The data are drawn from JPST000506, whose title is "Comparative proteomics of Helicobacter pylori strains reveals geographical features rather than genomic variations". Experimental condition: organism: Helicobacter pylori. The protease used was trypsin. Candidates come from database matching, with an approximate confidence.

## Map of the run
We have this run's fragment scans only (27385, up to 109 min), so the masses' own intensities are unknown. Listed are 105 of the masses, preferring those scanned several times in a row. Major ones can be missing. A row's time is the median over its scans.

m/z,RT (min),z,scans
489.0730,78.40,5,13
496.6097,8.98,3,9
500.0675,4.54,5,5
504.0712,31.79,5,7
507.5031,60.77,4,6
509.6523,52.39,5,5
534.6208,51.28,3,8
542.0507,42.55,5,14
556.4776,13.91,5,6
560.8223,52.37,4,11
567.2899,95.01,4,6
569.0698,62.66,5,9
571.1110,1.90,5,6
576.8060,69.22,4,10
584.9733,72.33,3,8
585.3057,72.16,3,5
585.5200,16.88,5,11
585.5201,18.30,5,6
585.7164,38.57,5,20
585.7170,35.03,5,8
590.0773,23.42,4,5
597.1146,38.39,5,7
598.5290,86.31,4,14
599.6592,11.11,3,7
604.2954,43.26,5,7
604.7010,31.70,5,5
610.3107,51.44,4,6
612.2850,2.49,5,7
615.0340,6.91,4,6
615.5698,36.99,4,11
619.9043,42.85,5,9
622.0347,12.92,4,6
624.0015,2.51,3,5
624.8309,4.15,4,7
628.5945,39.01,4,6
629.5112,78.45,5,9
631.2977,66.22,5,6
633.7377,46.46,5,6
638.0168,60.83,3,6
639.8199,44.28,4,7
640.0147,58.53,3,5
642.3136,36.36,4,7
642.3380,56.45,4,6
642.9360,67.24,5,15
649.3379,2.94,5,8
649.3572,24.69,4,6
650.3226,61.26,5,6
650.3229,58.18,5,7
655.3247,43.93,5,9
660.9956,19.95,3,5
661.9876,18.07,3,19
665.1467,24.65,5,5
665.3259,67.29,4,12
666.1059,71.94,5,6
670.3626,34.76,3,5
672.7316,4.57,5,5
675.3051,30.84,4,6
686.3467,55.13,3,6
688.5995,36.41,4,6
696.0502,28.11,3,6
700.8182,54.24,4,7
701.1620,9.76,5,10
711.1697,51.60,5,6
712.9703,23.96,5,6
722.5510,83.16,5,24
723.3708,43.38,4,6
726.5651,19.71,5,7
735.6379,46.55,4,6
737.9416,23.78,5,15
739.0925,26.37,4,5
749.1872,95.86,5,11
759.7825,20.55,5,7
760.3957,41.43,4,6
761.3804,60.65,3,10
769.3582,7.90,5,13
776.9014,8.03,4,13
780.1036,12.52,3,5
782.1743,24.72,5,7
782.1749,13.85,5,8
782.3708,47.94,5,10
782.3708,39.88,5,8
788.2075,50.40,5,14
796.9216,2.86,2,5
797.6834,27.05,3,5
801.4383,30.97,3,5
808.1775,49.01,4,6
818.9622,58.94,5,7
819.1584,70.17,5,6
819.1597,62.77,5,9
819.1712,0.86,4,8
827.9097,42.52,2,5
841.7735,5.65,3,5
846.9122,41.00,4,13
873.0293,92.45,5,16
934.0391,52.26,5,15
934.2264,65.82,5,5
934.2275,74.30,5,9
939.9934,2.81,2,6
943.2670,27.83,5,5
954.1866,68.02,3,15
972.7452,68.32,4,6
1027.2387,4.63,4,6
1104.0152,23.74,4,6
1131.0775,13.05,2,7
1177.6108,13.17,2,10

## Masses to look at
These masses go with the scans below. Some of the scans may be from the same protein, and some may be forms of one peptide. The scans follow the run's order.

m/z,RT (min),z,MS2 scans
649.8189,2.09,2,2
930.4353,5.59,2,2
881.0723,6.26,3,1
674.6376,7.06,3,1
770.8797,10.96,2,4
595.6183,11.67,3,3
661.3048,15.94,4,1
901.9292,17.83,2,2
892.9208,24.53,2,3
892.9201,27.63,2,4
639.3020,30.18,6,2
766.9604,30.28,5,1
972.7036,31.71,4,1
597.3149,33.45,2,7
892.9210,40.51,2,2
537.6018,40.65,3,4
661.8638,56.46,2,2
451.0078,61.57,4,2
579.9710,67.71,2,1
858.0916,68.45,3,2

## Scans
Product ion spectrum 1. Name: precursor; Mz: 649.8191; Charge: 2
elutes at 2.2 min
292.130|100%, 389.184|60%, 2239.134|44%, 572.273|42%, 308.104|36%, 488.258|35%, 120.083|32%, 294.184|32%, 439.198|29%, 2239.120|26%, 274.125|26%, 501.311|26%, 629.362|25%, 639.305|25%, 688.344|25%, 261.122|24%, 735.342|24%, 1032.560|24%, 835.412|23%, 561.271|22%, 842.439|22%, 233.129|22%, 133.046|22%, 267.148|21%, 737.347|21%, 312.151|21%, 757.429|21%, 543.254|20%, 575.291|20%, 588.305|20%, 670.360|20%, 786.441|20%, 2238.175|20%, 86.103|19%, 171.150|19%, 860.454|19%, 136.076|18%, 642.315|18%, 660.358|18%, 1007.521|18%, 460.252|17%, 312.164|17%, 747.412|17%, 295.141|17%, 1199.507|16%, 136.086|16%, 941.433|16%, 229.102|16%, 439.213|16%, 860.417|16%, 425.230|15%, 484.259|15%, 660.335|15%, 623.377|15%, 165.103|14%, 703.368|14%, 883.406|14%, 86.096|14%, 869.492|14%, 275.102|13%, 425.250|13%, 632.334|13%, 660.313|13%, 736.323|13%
Proposed peptide: TAPYQVSLFC[+57.0215]L
How sure: 90%
From: DUF2393 domain-containing protein (EGW01_03965, A0A3N5CGQ6)
Peak labels:
86.096: Imm-L/I
120.083: Imm-F
136.076: Imm-Y
292.130: y(2)
389.184: internal-PYQ
439.198: y(3)
543.254: b(5)-H2O
561.271: b(5)
639.305: y(5)
642.315: b(6)-H2O
660.335: b(6)
842.439: b(8)-H2O
860.454: b(8)
1007.521: b(9)

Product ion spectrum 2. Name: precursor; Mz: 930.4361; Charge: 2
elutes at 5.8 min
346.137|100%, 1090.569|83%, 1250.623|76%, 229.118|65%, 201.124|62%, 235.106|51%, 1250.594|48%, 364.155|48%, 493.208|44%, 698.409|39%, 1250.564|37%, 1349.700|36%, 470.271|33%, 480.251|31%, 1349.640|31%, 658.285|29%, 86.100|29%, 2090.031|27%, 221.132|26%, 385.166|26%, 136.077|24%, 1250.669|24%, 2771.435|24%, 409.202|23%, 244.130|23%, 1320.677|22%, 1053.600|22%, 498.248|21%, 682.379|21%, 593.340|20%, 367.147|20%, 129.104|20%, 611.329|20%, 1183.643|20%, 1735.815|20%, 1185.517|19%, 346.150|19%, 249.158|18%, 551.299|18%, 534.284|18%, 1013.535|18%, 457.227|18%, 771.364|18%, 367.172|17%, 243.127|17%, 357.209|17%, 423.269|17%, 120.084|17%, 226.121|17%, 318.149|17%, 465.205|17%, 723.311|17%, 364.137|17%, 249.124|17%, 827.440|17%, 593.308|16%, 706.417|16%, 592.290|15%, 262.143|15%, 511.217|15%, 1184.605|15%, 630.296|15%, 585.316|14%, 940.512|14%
Proposed peptide: DFTFVC[+57.0215]PTE[+57.0215]IIAFDK
How sure: 70%
From: Alkyl hydroperoxide reductase C (ahpC, P21762), if the peptide is right
Peak labels:
86.100: Imm-L/I
120.084: Imm-F
129.104: y(1)-H2O
235.106: a(2)
244.130: y(2)-H2O
262.143: y(2)
346.137: b(3)-H2O
364.155: b(3)
409.202: y(3)
480.251: y(4)
493.208: b(4)-H2O
511.217: b(4)
592.290: b(5)-H2O
593.340: y(5)
706.417: y(6)
1090.569: y(9)
1250.623: y(10)
1349.700: y(11)

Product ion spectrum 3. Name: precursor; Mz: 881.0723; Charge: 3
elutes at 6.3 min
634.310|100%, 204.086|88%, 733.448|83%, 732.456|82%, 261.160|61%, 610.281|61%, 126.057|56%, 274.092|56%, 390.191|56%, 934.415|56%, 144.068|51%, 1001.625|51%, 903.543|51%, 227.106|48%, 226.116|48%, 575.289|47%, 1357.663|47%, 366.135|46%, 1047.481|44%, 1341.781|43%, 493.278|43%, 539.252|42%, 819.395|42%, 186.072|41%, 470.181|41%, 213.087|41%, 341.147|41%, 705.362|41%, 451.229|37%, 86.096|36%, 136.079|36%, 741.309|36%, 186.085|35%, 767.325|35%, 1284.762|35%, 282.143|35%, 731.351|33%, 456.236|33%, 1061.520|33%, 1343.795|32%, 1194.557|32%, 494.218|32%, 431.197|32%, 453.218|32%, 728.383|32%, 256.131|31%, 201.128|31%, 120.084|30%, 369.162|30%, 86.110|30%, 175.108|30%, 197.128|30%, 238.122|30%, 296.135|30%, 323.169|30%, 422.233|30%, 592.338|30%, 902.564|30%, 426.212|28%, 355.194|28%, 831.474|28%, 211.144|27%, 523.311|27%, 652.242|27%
Proposed peptide: AQNDDKLTIDFEGFIDNAPFEGGK
How sure: 90%
From: Trigger factor (tig, P56420)
Peak labels:
86.096: Imm-L/I
261.160: y(3)
296.135: b(3)-H2O
390.191: y(4)
634.310: y(6)
705.362: y(7)
819.395: y(8)
934.415: y(9)
1047.481: y(10)
1194.557: y(11)

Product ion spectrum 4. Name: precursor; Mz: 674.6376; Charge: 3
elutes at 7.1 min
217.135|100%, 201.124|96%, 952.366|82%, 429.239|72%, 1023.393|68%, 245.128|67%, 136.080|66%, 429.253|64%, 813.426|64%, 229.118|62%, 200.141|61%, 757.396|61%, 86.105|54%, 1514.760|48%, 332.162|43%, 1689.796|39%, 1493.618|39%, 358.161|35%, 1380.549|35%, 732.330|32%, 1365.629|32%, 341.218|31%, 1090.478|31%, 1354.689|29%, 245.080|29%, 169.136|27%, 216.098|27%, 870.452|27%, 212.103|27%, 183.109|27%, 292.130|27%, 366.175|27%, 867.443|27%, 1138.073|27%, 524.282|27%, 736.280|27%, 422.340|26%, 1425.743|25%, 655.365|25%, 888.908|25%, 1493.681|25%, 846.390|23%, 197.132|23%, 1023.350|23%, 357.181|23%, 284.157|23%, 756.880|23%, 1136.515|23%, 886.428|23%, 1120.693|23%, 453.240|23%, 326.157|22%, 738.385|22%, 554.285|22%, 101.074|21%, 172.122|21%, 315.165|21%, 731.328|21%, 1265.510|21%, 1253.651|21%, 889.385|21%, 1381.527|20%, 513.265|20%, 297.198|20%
Proposed peptide: unknown

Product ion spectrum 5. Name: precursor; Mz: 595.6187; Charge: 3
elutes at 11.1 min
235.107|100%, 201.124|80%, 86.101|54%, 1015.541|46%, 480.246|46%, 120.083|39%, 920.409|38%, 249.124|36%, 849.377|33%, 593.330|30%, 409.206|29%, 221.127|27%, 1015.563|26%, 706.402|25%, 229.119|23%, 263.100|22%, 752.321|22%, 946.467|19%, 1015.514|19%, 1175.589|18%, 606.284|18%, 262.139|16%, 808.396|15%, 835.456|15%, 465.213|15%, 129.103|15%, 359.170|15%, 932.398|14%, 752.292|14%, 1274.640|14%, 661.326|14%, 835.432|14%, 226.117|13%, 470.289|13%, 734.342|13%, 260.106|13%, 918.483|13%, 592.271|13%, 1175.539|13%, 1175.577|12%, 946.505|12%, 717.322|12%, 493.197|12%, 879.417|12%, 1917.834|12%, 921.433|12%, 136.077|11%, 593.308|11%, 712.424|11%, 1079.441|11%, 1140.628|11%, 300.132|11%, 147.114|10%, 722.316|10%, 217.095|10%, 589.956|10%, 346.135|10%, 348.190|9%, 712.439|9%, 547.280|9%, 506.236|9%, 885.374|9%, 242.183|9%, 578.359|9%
Proposed peptide: DFTFVC[+57.0215]PT[-18.0106]EIIAFDK
How sure: 90%
From: Alkyl hydroperoxide reductase C (ahpC, P21762)
Peak labels:
120.083: Imm-F
129.103: y(1)-H2O
147.114: y(1)
221.127: internal-FT-CO
235.107: a(2)
249.124: internal-FT
260.106: internal-VC[+57.0215]
262.139: y(2)
263.100: b(2)
346.135: b(3)-H2O
348.190: internal-TFV
409.206: y(3)
480.246: y(4)
589.956: parent-NH3(3+)
592.271: b(5)-H2O
593.330: y(5)
706.402: y(6)
752.321: b(6)-H2O
835.432: y(14)(2+)
835.456: y(7)
918.483: y(8)
932.398: b(8)-H2O
1015.541: y(9)
1079.441: b(9)
1175.577: y(10)
1274.640: y(11)

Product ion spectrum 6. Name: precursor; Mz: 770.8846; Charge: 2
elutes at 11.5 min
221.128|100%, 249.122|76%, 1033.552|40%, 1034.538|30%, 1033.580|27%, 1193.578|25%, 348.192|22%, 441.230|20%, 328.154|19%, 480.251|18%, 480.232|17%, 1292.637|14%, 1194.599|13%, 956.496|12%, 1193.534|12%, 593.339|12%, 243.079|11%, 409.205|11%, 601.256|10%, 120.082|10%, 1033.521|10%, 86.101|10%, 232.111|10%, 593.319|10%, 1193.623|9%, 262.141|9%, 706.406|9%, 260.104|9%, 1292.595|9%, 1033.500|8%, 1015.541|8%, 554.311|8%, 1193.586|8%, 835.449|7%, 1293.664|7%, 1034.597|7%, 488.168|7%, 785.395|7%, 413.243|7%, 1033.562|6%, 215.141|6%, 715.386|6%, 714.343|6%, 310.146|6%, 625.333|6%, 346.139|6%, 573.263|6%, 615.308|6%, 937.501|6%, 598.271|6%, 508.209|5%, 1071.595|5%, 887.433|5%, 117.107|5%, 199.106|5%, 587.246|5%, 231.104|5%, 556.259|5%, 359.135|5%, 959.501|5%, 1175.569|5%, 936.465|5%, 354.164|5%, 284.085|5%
Relative to scan 5, the neutral mass is about 244.08 Da lighter. The peaks in common include scan 5's y(2), y(3), y(4), y(5), y(6) and y(7).
Proposed peptide: TFVC[+57.0215]PTEIIAFDK
How sure: 99%
From: Alkyl hydroperoxide reductase C (ahpC, P21762)
Peak labels:
120.082: Imm-F
199.106: internal-PT
221.128: a(2)
232.111: internal-VC[+57.0215]-CO
249.122: b(2)
260.104: internal-VC[+57.0215]
262.141: y(2)
348.192: b(3)
359.135: internal-C[+57.0215]PT
409.205: y(3)
441.230: internal-PTEI
480.251: y(4)
593.339: y(5)
706.406: y(6)
835.449: y(7)
1015.541: y(9)-H2O
1033.552: y(9)
1175.569: y(10)-H2O
1193.586: y(10)
1292.637: y(11)

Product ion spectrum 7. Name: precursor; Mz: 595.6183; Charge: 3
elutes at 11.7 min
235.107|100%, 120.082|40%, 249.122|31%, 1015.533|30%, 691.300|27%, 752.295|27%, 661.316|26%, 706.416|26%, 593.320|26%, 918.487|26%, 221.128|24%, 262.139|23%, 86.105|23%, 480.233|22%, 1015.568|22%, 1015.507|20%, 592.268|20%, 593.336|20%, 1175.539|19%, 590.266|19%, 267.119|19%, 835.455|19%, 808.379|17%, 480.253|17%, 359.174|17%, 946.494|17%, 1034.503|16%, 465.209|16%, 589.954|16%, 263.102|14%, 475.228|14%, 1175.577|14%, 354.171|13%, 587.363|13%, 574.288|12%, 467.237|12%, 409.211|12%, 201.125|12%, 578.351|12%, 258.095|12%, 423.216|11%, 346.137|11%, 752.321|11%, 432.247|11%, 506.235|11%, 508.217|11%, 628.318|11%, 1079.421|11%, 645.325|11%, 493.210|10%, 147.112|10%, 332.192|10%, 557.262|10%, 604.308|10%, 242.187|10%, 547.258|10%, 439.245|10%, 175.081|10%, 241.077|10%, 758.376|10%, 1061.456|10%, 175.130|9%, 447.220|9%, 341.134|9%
The same precursor as scan 5. Shared peaks include scan 5's y(3), y(4), y(5), y(6), y(7), y(8), y(9) and y(10).
Proposed peptide: DFTFVC[+57.0215]PT[-18.0106]EIIAFDK
How sure: 85%
From: Alkyl hydroperoxide reductase C (ahpC, P21762)
Peak labels:
120.082: Imm-F
147.112: y(1)
221.128: internal-FT-CO
235.107: a(2)
249.122: internal-FT
262.139: y(2)
263.102: b(2)
346.137: b(3)-H2O
409.211: y(3)
447.220: internal-IAFD
480.253: y(4)
493.210: b(4)-H2O
589.954: parent-NH3(3+)
592.268: b(5)-H2O
593.336: y(5)
706.416: y(6)
752.295: b(6)-H2O
835.455: y(7)
918.487: y(8)
1015.533: y(9)
1061.456: b(9)-H2O
1175.577: y(10)

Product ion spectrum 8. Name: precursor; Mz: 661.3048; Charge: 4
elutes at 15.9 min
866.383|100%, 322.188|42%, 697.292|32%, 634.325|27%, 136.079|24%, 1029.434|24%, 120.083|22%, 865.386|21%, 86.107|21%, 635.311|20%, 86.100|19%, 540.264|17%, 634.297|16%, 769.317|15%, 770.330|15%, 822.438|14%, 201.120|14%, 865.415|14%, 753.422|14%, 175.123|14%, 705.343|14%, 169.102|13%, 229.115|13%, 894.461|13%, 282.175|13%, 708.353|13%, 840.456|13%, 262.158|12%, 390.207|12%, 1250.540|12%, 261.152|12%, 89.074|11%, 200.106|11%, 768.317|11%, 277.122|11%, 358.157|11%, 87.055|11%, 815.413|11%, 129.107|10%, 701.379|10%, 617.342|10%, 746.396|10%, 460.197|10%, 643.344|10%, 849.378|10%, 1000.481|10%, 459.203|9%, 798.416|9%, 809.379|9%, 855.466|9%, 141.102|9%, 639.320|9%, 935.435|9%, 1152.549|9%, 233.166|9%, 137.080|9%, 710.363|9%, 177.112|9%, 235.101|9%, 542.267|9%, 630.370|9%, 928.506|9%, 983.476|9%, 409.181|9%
Proposed peptide: no reliable match

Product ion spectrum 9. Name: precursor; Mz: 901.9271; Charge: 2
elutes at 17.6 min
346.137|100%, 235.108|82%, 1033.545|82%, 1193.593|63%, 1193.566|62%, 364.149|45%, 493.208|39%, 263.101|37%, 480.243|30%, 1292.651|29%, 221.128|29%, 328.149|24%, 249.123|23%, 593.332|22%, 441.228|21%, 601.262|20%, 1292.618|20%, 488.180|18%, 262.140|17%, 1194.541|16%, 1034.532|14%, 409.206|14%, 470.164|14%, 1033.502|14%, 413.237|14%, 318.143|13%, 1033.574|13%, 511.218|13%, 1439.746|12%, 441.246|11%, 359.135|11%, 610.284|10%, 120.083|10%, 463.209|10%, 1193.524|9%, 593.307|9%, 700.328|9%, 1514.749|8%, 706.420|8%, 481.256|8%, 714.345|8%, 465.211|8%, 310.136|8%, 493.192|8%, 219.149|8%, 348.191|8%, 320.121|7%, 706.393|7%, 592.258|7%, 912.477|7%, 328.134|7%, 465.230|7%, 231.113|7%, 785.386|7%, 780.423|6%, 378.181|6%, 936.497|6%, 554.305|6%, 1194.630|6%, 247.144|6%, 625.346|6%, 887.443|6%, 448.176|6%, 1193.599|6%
Compared with scan 5, this peptide measures about 18.01 Da heavier. Shared peaks include that scan's b(2), y(2), y(3), y(4) and y(5). Moved by the same mass: that scan's y(8) to 936.497, y(9) to 1033.545, y(10) to 1193.593, y(11) to 1292.651.
Proposed peptide: DFTFVC[+57.0215]PTEIIAFDK
How sure: 99%
From: Alkyl hydroperoxide reductase C (ahpC, P21762)
Peak labels:
120.083: Imm-F
219.149: internal-FV-CO
221.128: internal-FT-CO
231.113: internal-FT-H2O
235.108: a(2)
247.144: internal-FV
249.123: internal-FT
262.140: y(2)
263.101: b(2)
328.149: internal-PTE
346.137: b(3)-H2O
348.191: internal-TFV
359.135: internal-C[+57.0215]PT
364.149: b(3)
409.206: y(3)
480.243: y(4)
488.180: internal-C[+57.0215]PTE
493.208: b(4)-H2O
511.218: b(4)
593.332: y(5)
610.284: b(5)
706.420: y(6)
936.497: y(8)
1033.545: y(9)
1193.593: y(10)
1292.651: y(11)
1439.746: y(12)

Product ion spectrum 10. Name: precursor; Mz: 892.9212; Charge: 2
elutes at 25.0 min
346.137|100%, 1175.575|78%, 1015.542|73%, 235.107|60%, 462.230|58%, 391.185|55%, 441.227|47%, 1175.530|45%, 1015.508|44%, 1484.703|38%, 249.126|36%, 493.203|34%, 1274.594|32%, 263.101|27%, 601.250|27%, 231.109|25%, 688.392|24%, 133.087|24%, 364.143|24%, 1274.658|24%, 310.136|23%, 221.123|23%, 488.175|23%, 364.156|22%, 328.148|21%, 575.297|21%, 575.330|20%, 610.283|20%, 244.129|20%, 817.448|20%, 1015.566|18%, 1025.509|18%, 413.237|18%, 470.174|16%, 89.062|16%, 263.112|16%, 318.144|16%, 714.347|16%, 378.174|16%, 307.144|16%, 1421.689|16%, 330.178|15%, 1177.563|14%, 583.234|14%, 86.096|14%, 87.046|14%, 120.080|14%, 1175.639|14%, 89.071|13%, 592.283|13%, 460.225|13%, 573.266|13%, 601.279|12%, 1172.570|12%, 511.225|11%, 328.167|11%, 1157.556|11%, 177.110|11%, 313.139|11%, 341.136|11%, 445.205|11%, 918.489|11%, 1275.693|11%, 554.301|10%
The same neutral mass as scan 7, at another charge, but 13 min later. A modification may sit on another residue here, which would move the fragments between the two sites. Recurring here: that scan's b(2), y(8), y(9) and y(10).
Proposed peptide: DFTFVC[+57.0215]PTEIIAFD[-18.0106]K
How sure: 90%
From: Alkyl hydroperoxide reductase C (ahpC, P21762)
Peak labels:
86.096: Imm-L/I
120.080: Imm-F
235.107: a(2)
244.129: y(2)
263.101: b(2)
310.136: internal-PTE-H2O
328.148: internal-PTE
346.137: b(3)-H2O
364.156: b(3)
445.205: y(4)-NH3
462.230: y(4)
493.203: b(4)-H2O
511.225: b(4)
575.330: y(5)
592.283: b(5)-H2O
610.283: b(5)
688.392: y(6)
817.448: y(7)
918.489: y(8)
1015.542: y(9)
1157.556: y(10)-H2O
1175.575: y(10)
1274.658: y(11)
1421.689: y(12)

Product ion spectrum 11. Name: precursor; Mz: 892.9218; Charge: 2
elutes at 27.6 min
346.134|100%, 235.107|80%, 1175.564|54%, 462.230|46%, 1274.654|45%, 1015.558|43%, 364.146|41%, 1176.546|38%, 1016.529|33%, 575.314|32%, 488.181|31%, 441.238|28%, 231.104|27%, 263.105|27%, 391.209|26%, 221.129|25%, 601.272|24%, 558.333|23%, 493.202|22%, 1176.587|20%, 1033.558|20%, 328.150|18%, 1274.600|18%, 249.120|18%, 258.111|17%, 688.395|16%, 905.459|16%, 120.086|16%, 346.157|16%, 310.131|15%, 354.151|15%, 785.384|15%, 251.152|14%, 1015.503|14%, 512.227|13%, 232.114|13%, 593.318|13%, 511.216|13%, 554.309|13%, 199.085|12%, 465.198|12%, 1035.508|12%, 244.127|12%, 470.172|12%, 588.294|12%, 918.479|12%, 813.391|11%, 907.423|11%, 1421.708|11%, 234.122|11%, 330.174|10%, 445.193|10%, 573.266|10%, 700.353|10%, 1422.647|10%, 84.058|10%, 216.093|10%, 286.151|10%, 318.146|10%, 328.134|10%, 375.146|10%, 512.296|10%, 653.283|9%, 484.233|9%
Proposed peptide: none found

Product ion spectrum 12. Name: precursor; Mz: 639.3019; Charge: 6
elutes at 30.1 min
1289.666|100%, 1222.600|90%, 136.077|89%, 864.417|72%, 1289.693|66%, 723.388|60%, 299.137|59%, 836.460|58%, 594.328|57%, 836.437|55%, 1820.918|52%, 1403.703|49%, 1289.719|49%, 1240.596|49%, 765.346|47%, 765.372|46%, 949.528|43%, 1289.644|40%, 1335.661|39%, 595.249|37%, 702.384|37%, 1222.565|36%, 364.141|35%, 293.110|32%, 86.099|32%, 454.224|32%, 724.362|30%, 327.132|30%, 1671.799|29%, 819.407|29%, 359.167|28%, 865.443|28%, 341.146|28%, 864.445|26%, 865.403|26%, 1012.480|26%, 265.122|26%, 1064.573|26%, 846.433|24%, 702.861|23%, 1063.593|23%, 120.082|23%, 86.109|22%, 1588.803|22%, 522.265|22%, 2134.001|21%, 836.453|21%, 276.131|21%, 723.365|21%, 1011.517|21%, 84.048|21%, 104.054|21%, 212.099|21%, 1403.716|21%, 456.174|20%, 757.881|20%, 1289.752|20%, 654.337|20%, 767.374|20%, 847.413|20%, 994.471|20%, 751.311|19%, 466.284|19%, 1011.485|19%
Proposed peptide: IGVHDNEVFQTLYYEAMMTGQNPENLIEQYRK
How sure: 90%
From: Trigger factor (tig, P56420)
Peak labels:
86.099: Imm-L/I
104.054: Imm-M
120.082: Imm-F
136.077: Imm-Y
276.131: internal-FQ
293.110: internal-YE
299.137: internal-YY-CO
327.132: internal-YY
341.146: internal-NPE
456.174: internal-YYE
466.284: y(3)
522.265: b(5)
594.328: y(4)
723.388: y(5)
757.881: y(12)-NH3(2+)
765.346: b(7)
836.437: y(14)-H2O(2+)
836.460: y(6)
864.417: b(8)
949.528: y(7)
994.471: b(9)-NH3
1011.485: b(9)
1063.593: y(8)
1222.600: b(11)-H2O
1240.596: b(11)
1289.693: y(10)
1335.661: b(12)-H2O
1403.716: y(11)
1588.803: y(13)
1820.918: y(15)
2134.001: y(18)-H2O

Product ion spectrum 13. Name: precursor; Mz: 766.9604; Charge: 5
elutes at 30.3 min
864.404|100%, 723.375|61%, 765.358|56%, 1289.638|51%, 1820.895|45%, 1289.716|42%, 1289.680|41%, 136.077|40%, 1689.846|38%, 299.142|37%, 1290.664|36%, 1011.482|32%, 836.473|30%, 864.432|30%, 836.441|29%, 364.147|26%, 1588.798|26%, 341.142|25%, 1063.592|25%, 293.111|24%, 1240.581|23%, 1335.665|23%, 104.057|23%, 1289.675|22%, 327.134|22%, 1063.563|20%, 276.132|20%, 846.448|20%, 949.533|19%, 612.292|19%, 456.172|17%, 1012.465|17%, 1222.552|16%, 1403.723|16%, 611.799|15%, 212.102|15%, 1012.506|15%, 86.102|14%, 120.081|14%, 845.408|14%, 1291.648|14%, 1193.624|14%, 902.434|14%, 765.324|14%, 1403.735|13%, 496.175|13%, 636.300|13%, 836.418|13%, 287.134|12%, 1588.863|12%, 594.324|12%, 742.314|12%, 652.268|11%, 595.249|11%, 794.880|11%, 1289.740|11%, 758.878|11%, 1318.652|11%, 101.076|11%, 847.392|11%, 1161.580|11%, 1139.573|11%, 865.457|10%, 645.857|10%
Same neutral mass as scan 12, at another charge and at about the same time. Recurring here: scan 12's y(5), y(6), y(7), y(8), y(10), y(11), y(13) and y(15).
Proposed peptide: IGVHDNEVFQTLYYEAMMTGQNPENLIEQYRK
How sure: 99%
From: Trigger factor (tig, P56420)
Peak labels:
120.081: Imm-F
136.077: Imm-Y
212.102: internal-NP
276.132: internal-FQ
287.134: internal-TGQ
293.111: internal-YE
327.134: internal-YY
341.142: internal-NPE
364.147: internal-YEA
456.172: internal-YYE
496.175: internal-HDNE
594.324: y(4)
611.799: b(11)-H2O(2+)
612.292: b(11)-NH3(2+)
636.300: b(6)
723.375: y(5)
758.878: b(13)(2+)
765.358: b(7)
836.418: y(14)-H2O(2+)
836.473: y(6)
847.392: b(8)-NH3
864.404: y(21)(3+)
864.432: b(8)
902.434: y(15)-NH3(2+)
949.533: y(7)
1011.482: b(9)
1063.592: y(8)
1240.581: b(11)
1289.680: y(10)
1335.665: b(12)-H2O
1403.723: y(11)
1588.798: y(13)
1689.846: y(14)
1820.895: y(15)

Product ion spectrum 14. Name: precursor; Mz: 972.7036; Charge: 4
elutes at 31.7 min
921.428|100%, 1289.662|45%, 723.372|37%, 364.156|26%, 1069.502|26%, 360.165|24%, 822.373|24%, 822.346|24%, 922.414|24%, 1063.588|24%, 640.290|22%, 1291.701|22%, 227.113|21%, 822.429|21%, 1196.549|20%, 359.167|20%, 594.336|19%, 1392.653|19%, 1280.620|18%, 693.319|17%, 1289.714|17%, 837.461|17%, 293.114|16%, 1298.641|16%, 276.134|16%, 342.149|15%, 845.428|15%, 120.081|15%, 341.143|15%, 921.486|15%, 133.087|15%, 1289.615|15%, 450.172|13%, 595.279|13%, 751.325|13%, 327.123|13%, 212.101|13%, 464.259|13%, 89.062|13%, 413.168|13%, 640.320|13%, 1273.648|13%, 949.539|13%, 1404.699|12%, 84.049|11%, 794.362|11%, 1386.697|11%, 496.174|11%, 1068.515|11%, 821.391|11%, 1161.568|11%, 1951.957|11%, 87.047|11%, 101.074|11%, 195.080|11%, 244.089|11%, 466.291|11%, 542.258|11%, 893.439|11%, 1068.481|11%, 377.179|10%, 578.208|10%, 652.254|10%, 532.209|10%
Proposed peptide: [+57.0215]-IGVHDNEVFQTLYYEAMMTGQNPENLIEQYRK
How sure: 30%
Next best: IGVH[+57.0215]DNEVFQTLYYEAMMTGQNPENLIEQYRK (prob. 5%)
These differ only in where the modification sits.
From: Trigger factor (tig, P56420), if the peptide is right
Peak labels (best match):
120.081: Imm-F
341.143: internal-NPE
359.167: internal-FQT-H2O
377.179: internal-FQT
464.259: b(4)
496.174: internal-HDNE
594.336: y(4)
693.319: b(6)
723.372: y(5)
822.373: b(7)
845.428: y(14)(2+)
893.439: a(8)
921.428: b(8)
949.539: y(7)
1063.588: y(8)
1068.515: b(9)
1196.549: b(10)
1289.662: y(10)
1386.697: y(11)-NH3
1951.957: y(16)

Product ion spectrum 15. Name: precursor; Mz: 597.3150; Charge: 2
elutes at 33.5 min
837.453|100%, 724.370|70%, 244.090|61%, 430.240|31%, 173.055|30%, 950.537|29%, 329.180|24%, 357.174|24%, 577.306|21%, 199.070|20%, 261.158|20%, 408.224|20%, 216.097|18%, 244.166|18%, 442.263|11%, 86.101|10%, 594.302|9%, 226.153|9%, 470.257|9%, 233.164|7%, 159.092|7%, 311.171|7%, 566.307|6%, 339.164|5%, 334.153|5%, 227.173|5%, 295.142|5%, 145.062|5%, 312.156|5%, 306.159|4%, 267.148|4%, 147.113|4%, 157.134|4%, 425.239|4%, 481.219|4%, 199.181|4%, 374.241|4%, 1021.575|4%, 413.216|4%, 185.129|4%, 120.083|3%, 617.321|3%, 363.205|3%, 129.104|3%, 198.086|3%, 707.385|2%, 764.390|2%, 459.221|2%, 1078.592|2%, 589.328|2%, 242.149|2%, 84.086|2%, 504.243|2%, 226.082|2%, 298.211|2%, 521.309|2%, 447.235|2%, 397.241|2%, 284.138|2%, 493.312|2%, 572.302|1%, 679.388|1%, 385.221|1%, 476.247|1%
Proposed peptide: S[+27.9949]GAILFFWPK
How sure: 70%
Next best: [+27.9949]-SGAILFFWPK (prob. 20%)
These differ only in where the modification sits.
From: a variant or close relative of Alkyl hydroperoxide reductase C (ahpC, P21762)
Peak labels (best match):
120.083: Imm-F
145.062: a(2)
147.113: y(1)
159.092: Imm-W
173.055: b(2)
216.097: a(3)
226.082: b(3)-H2O
226.153: y(2)-H2O
227.173: internal-IL
233.164: internal-LF-CO
242.149: internal-GAI
244.090: b(3)
244.166: y(2)
261.158: internal-LF
267.148: internal-FF-CO
284.138: internal-WP
295.142: internal-FF
298.211: internal-AIL
306.159: internal-FW-CO
329.180: a(4)
334.153: internal-FW
339.164: b(4)-H2O
357.174: b(4)
374.241: internal-ILF
408.224: internal-LFF
413.216: y(3)-NH3
430.240: y(3)
442.263: a(5)
470.257: b(5)
481.219: internal-FFW
521.309: internal-ILFF
577.306: y(4)
589.328: a(6)
594.302: internal-LFFW
617.321: b(6)
724.370: y(5)
764.390: b(7)
837.453: y(6)
950.537: y(7)
1021.575: y(8)
1078.592: y(9)

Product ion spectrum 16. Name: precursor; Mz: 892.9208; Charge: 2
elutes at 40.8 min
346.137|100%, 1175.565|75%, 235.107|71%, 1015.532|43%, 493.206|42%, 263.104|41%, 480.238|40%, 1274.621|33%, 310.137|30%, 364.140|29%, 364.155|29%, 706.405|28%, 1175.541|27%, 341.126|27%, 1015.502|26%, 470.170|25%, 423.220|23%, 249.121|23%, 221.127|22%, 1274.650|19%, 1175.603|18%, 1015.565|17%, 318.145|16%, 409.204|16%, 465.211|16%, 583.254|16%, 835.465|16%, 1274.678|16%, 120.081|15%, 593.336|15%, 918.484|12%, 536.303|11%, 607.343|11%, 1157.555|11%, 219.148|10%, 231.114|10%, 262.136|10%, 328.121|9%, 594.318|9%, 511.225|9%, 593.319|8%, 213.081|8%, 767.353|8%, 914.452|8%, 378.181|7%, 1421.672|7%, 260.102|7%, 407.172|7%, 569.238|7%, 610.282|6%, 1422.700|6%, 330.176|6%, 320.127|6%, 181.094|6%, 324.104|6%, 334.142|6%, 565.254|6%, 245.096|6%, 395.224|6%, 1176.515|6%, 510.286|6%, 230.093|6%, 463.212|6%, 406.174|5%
Same precursor as scan 10, but 16 min later. A modification may sit on another residue here, which would move the fragments between the two sites. Shared peaks include that scan's b(2), b(3), b(4), b(5), y(8), y(9), y(10) and y(11).
Proposed peptide: DFTFVC[+57.0215]PT[-18.0106]EIIAFDK
How sure: 65%
Next best: DFTFVC[+57.0215]PTE[-18.0106]IIAFDK (prob. 20%)
These differ only in where the modification sits.
From: Alkyl hydroperoxide reductase C (ahpC, P21762)
Peak labels (best match):
120.081: Imm-F
181.094: internal-PT[-18.0106]
221.127: internal-FT-CO
235.107: a(2)
245.096: b(2)-H2O
249.121: internal-FT
260.102: internal-VC[+57.0215]
262.136: y(2)
263.104: b(2)
310.137: internal-PT[-18.0106]E
341.126: internal-C[+57.0215]PT[-18.0106]
346.137: b(3)-H2O
364.155: b(3)
407.172: internal-FVC[+57.0215]
409.204: y(3)
423.220: internal-PT[-18.0106]EI
463.212: y(4)-NH3
480.238: y(4)
493.206: b(4)-H2O
511.225: b(4)
536.303: internal-PT[-18.0106]EII
593.336: y(5)
607.343: internal-PT[-18.0106]EIIA
610.282: b(5)
706.405: y(6)
835.465: y(7)
918.484: y(8)
1015.532: y(9)
1157.555: y(10)-H2O
1175.565: y(10)
1274.650: y(11)

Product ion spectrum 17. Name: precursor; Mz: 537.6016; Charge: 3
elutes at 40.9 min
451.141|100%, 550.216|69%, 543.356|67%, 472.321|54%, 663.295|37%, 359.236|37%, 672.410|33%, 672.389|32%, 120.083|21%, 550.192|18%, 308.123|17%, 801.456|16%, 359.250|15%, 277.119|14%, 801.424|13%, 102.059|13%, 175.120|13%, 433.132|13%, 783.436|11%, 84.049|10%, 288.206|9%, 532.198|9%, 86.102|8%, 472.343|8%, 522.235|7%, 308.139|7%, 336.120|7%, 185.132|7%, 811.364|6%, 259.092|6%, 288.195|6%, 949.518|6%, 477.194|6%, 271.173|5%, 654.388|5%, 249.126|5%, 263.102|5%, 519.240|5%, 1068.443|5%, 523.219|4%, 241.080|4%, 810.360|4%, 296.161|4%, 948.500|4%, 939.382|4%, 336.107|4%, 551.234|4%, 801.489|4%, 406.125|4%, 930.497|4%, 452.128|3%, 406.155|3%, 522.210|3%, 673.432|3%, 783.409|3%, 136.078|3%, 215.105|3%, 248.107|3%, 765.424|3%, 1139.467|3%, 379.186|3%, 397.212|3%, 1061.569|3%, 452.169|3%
Proposed peptide: [+57.0215]-DYDVLFEEAIALR
How sure: 70%
From: Alkyl hydroperoxide reductase C (ahpC, P21762), if the peptide is right
Peak labels:
120.083: Imm-F
136.078: Imm-Y
175.120: y(1)
241.080: internal-EE-H2O
259.092: internal-EE
271.173: y(2)-NH3
288.206: y(2)
308.123: a(2)
336.120: b(2)
359.236: y(3)
406.155: internal-FEE
433.132: b(3)-H2O
451.141: b(3)
472.321: y(4)
477.194: internal-FEEA
519.240: internal-LFEE
532.198: b(4)-H2O
543.356: y(5)
550.216: b(4)
654.388: y(6)-H2O
663.295: b(5)
672.410: y(6)
783.436: y(7)-H2O
801.456: y(7)
810.360: b(6)
930.497: y(8)-H2O
948.500: y(8)
1068.443: b(8)
1139.467: b(9)

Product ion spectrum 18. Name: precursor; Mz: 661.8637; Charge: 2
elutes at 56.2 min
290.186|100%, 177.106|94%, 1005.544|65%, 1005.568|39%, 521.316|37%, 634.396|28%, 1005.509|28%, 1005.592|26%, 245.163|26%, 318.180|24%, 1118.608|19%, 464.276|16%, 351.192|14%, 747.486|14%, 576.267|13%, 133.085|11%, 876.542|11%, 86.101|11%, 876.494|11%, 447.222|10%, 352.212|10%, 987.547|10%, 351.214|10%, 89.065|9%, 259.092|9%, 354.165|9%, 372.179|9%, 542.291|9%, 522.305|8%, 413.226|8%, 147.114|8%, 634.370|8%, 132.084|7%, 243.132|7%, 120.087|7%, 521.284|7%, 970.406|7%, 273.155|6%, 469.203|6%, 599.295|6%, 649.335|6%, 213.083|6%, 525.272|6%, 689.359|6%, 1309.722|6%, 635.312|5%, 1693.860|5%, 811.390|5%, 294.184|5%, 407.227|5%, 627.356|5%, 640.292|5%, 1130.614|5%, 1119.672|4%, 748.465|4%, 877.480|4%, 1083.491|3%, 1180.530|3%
Proposed peptide: [+57.0215]-FIEELLGIGFK
How sure: 70%
From: Cysteine--tRNA ligase (cysS, A0ABD7CCS3), if the peptide is right
Peak labels:
147.114: y(1)
177.106: a(1)
290.186: a(2)
294.184: y(2)
318.180: b(2)
372.179: internal-IEE
447.222: b(3)
521.316: y(5)
576.267: b(4)
634.396: y(6)
689.359: b(5)
747.486: y(7)
876.542: y(8)
987.547: y(9)-H2O
1005.568: y(9)

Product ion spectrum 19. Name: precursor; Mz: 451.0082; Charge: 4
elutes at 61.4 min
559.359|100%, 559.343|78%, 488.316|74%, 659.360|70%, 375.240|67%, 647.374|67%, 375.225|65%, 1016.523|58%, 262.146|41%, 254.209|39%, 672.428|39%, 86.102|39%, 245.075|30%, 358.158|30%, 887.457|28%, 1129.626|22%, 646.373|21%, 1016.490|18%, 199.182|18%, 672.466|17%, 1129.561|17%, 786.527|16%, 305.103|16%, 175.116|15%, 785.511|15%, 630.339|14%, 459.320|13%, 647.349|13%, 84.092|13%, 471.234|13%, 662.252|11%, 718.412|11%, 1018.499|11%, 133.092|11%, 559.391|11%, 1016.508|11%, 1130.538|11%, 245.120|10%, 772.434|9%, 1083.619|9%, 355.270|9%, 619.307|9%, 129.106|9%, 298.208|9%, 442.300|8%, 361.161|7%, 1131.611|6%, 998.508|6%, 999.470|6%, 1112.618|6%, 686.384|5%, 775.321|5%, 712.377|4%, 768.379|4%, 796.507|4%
Proposed peptide: KLISC[+57.0215]GIDELLALISR
How sure: 99%
From: Radical SAM domain-containing protein (NCTC13094_00544, A0A377RMW1)
Peak labels:
175.116: y(1)
245.120: y(2)-NH3
262.146: y(2)
355.270: b(3)
358.158: internal-IDE
375.240: y(3)
442.300: b(4)
488.316: y(4)
559.359: y(5)
659.360: b(6)
672.428: y(6)
772.434: b(7)
785.511: y(7)
887.457: b(8)
998.508: b(9)-H2O
999.470: b(9)-NH3
1016.508: b(9)

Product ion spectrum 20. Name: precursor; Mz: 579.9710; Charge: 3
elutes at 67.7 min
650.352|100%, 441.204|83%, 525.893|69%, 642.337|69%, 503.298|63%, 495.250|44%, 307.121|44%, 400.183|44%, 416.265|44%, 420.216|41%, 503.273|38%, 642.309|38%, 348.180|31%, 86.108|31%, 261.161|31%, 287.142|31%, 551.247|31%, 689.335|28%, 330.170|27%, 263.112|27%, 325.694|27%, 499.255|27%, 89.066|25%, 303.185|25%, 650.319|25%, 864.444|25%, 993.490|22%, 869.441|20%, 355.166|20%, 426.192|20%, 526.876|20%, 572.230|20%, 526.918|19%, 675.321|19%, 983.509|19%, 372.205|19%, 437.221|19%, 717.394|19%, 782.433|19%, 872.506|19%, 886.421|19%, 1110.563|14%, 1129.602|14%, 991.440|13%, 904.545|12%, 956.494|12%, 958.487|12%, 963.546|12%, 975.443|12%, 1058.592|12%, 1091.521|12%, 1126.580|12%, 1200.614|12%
Proposed peptide: DGNLVIGLSNIFFSNK
How sure: 99%
From: Disulfide isomerase (BB468_05065, A0AB36S394)
Peak labels:
261.161: y(2)
400.183: b(4)
495.250: y(4)
499.255: b(5)
642.337: y(5)
782.433: b(8)
869.441: y(7)
956.494: y(8)
983.509: b(10)
1126.580: y(10)

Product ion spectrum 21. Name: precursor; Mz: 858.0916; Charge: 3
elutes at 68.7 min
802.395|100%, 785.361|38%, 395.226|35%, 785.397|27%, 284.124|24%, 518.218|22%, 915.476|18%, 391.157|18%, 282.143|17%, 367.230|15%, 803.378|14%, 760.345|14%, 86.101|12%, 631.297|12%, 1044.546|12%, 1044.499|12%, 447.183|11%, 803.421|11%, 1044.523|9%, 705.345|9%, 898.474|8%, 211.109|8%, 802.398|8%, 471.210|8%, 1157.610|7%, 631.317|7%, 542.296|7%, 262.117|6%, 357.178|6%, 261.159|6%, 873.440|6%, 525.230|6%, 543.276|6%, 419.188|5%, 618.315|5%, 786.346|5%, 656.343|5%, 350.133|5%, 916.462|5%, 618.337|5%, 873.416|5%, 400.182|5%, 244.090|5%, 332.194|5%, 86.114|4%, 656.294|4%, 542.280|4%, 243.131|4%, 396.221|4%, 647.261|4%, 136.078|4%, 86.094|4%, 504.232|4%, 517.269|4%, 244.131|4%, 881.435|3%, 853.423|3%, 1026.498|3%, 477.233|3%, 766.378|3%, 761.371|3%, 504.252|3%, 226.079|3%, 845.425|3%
Proposed peptide: LN[-17.0265]AIFNEIPADYAIELPSTNAANK
How sure: 70%
From: Disulfide isomerase (BB468_05065, A0AB36S394), if the peptide is right
Peak labels:
86.094: Imm-L/I
136.078: Imm-Y
211.109: b(2)
244.131: y(2)-NH3
261.159: y(2)
282.143: b(3)
284.124: internal-PAD
332.194: y(3)
350.133: internal-ADY
367.230: a(4)
391.157: internal-FNE
395.226: b(4)
400.182: internal-PSTN
447.183: internal-PADY
477.233: internal-YAIE
517.269: y(5)
518.218: internal-PADYA
542.296: b(5)
618.315: y(6)
656.343: b(6)
705.345: y(7)
785.361: y(8)-NH3
785.397: b(7)
802.398: y(8)
881.435: b(8)-NH3
898.474: b(8)
915.476: y(9)
1026.498: y(10)-H2O
1044.523: y(10)
1157.610: y(11)

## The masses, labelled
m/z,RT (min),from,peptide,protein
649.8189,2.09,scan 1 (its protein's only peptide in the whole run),TAPYQVSLFC[+57.0215]L,DUF2393 domain-containing protein (A0A3N5CGQ6) (rests on one peptide)
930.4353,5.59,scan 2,DFTFVC[+57.0215]PTE[+57.0215]IIAFDK (uncertain),"ahpC, if the peptide is right"
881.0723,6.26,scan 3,AQNDDKLTIDFEGFIDNAPFEGGK,tig
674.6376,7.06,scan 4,unlabelled,-
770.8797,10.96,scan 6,TFVC[+57.0215]PTEIIAFDK,ahpC
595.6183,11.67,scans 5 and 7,DFTFVC[+57.0215]PT[-18.0106]EIIAFDK,ahpC
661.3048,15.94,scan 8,unlabelled,-
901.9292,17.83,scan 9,DFTFVC[+57.0215]PTEIIAFDK,ahpC
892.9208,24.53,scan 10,DFTFVC[+57.0215]PTEIIAFD[-18.0106]K,ahpC
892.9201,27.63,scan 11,unlabelled,-
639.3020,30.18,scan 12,IGVHDNEVFQTLYYEAMMTGQNPENLIEQYRK,tig
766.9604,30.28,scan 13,IGVHDNEVFQTLYYEAMMTGQNPENLIEQYRK,tig
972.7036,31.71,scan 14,[+57.0215]-IGVHDNEVFQTLYYEAMMTGQNPENLIEQYRK (only a guess),"tig, if the peptide is right"
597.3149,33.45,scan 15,S[+27.9949]GAILFFWPK (site uncertain),a variant or close relative of ahpC
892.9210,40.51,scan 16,DFTFVC[+57.0215]PT[-18.0106]EIIAFDK (site uncertain),ahpC
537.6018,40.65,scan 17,[+57.0215]-DYDVLFEEAIALR (uncertain),"ahpC, if the peptide is right"
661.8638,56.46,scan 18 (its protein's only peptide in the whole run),[+57.0215]-FIEELLGIGFK (uncertain),"cysS, if the peptide is right (rests on one peptide)"
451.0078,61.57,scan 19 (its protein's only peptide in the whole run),KLISC[+57.0215]GIDELLALISR,Radical SAM domain-containing protein (A0A377RMW1) (rests on one peptide)
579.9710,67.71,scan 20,DGNLVIGLSNIFFSNK,Disulfide isomerase (A0AB36S394)
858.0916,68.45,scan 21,LN[-17.0265]AIFNEIPADYAIELPSTNAANK (uncertain),"Disulfide isomerase (A0AB36S394), if the peptide is right"

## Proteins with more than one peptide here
- Scans 3, 12 and 13: 2 peptides of Trigger factor (tig, P56420). These scans cover residues 162-185 and 374-405 of its 451 residues. Scan 14 may belong here too.
- Scans 5, 6, 7, 9, 10, 15 and 16: 3 peptides of Alkyl hydroperoxide reductase C (ahpC, P21762) or of its close relatives. Scans 2 and 17 may belong here too.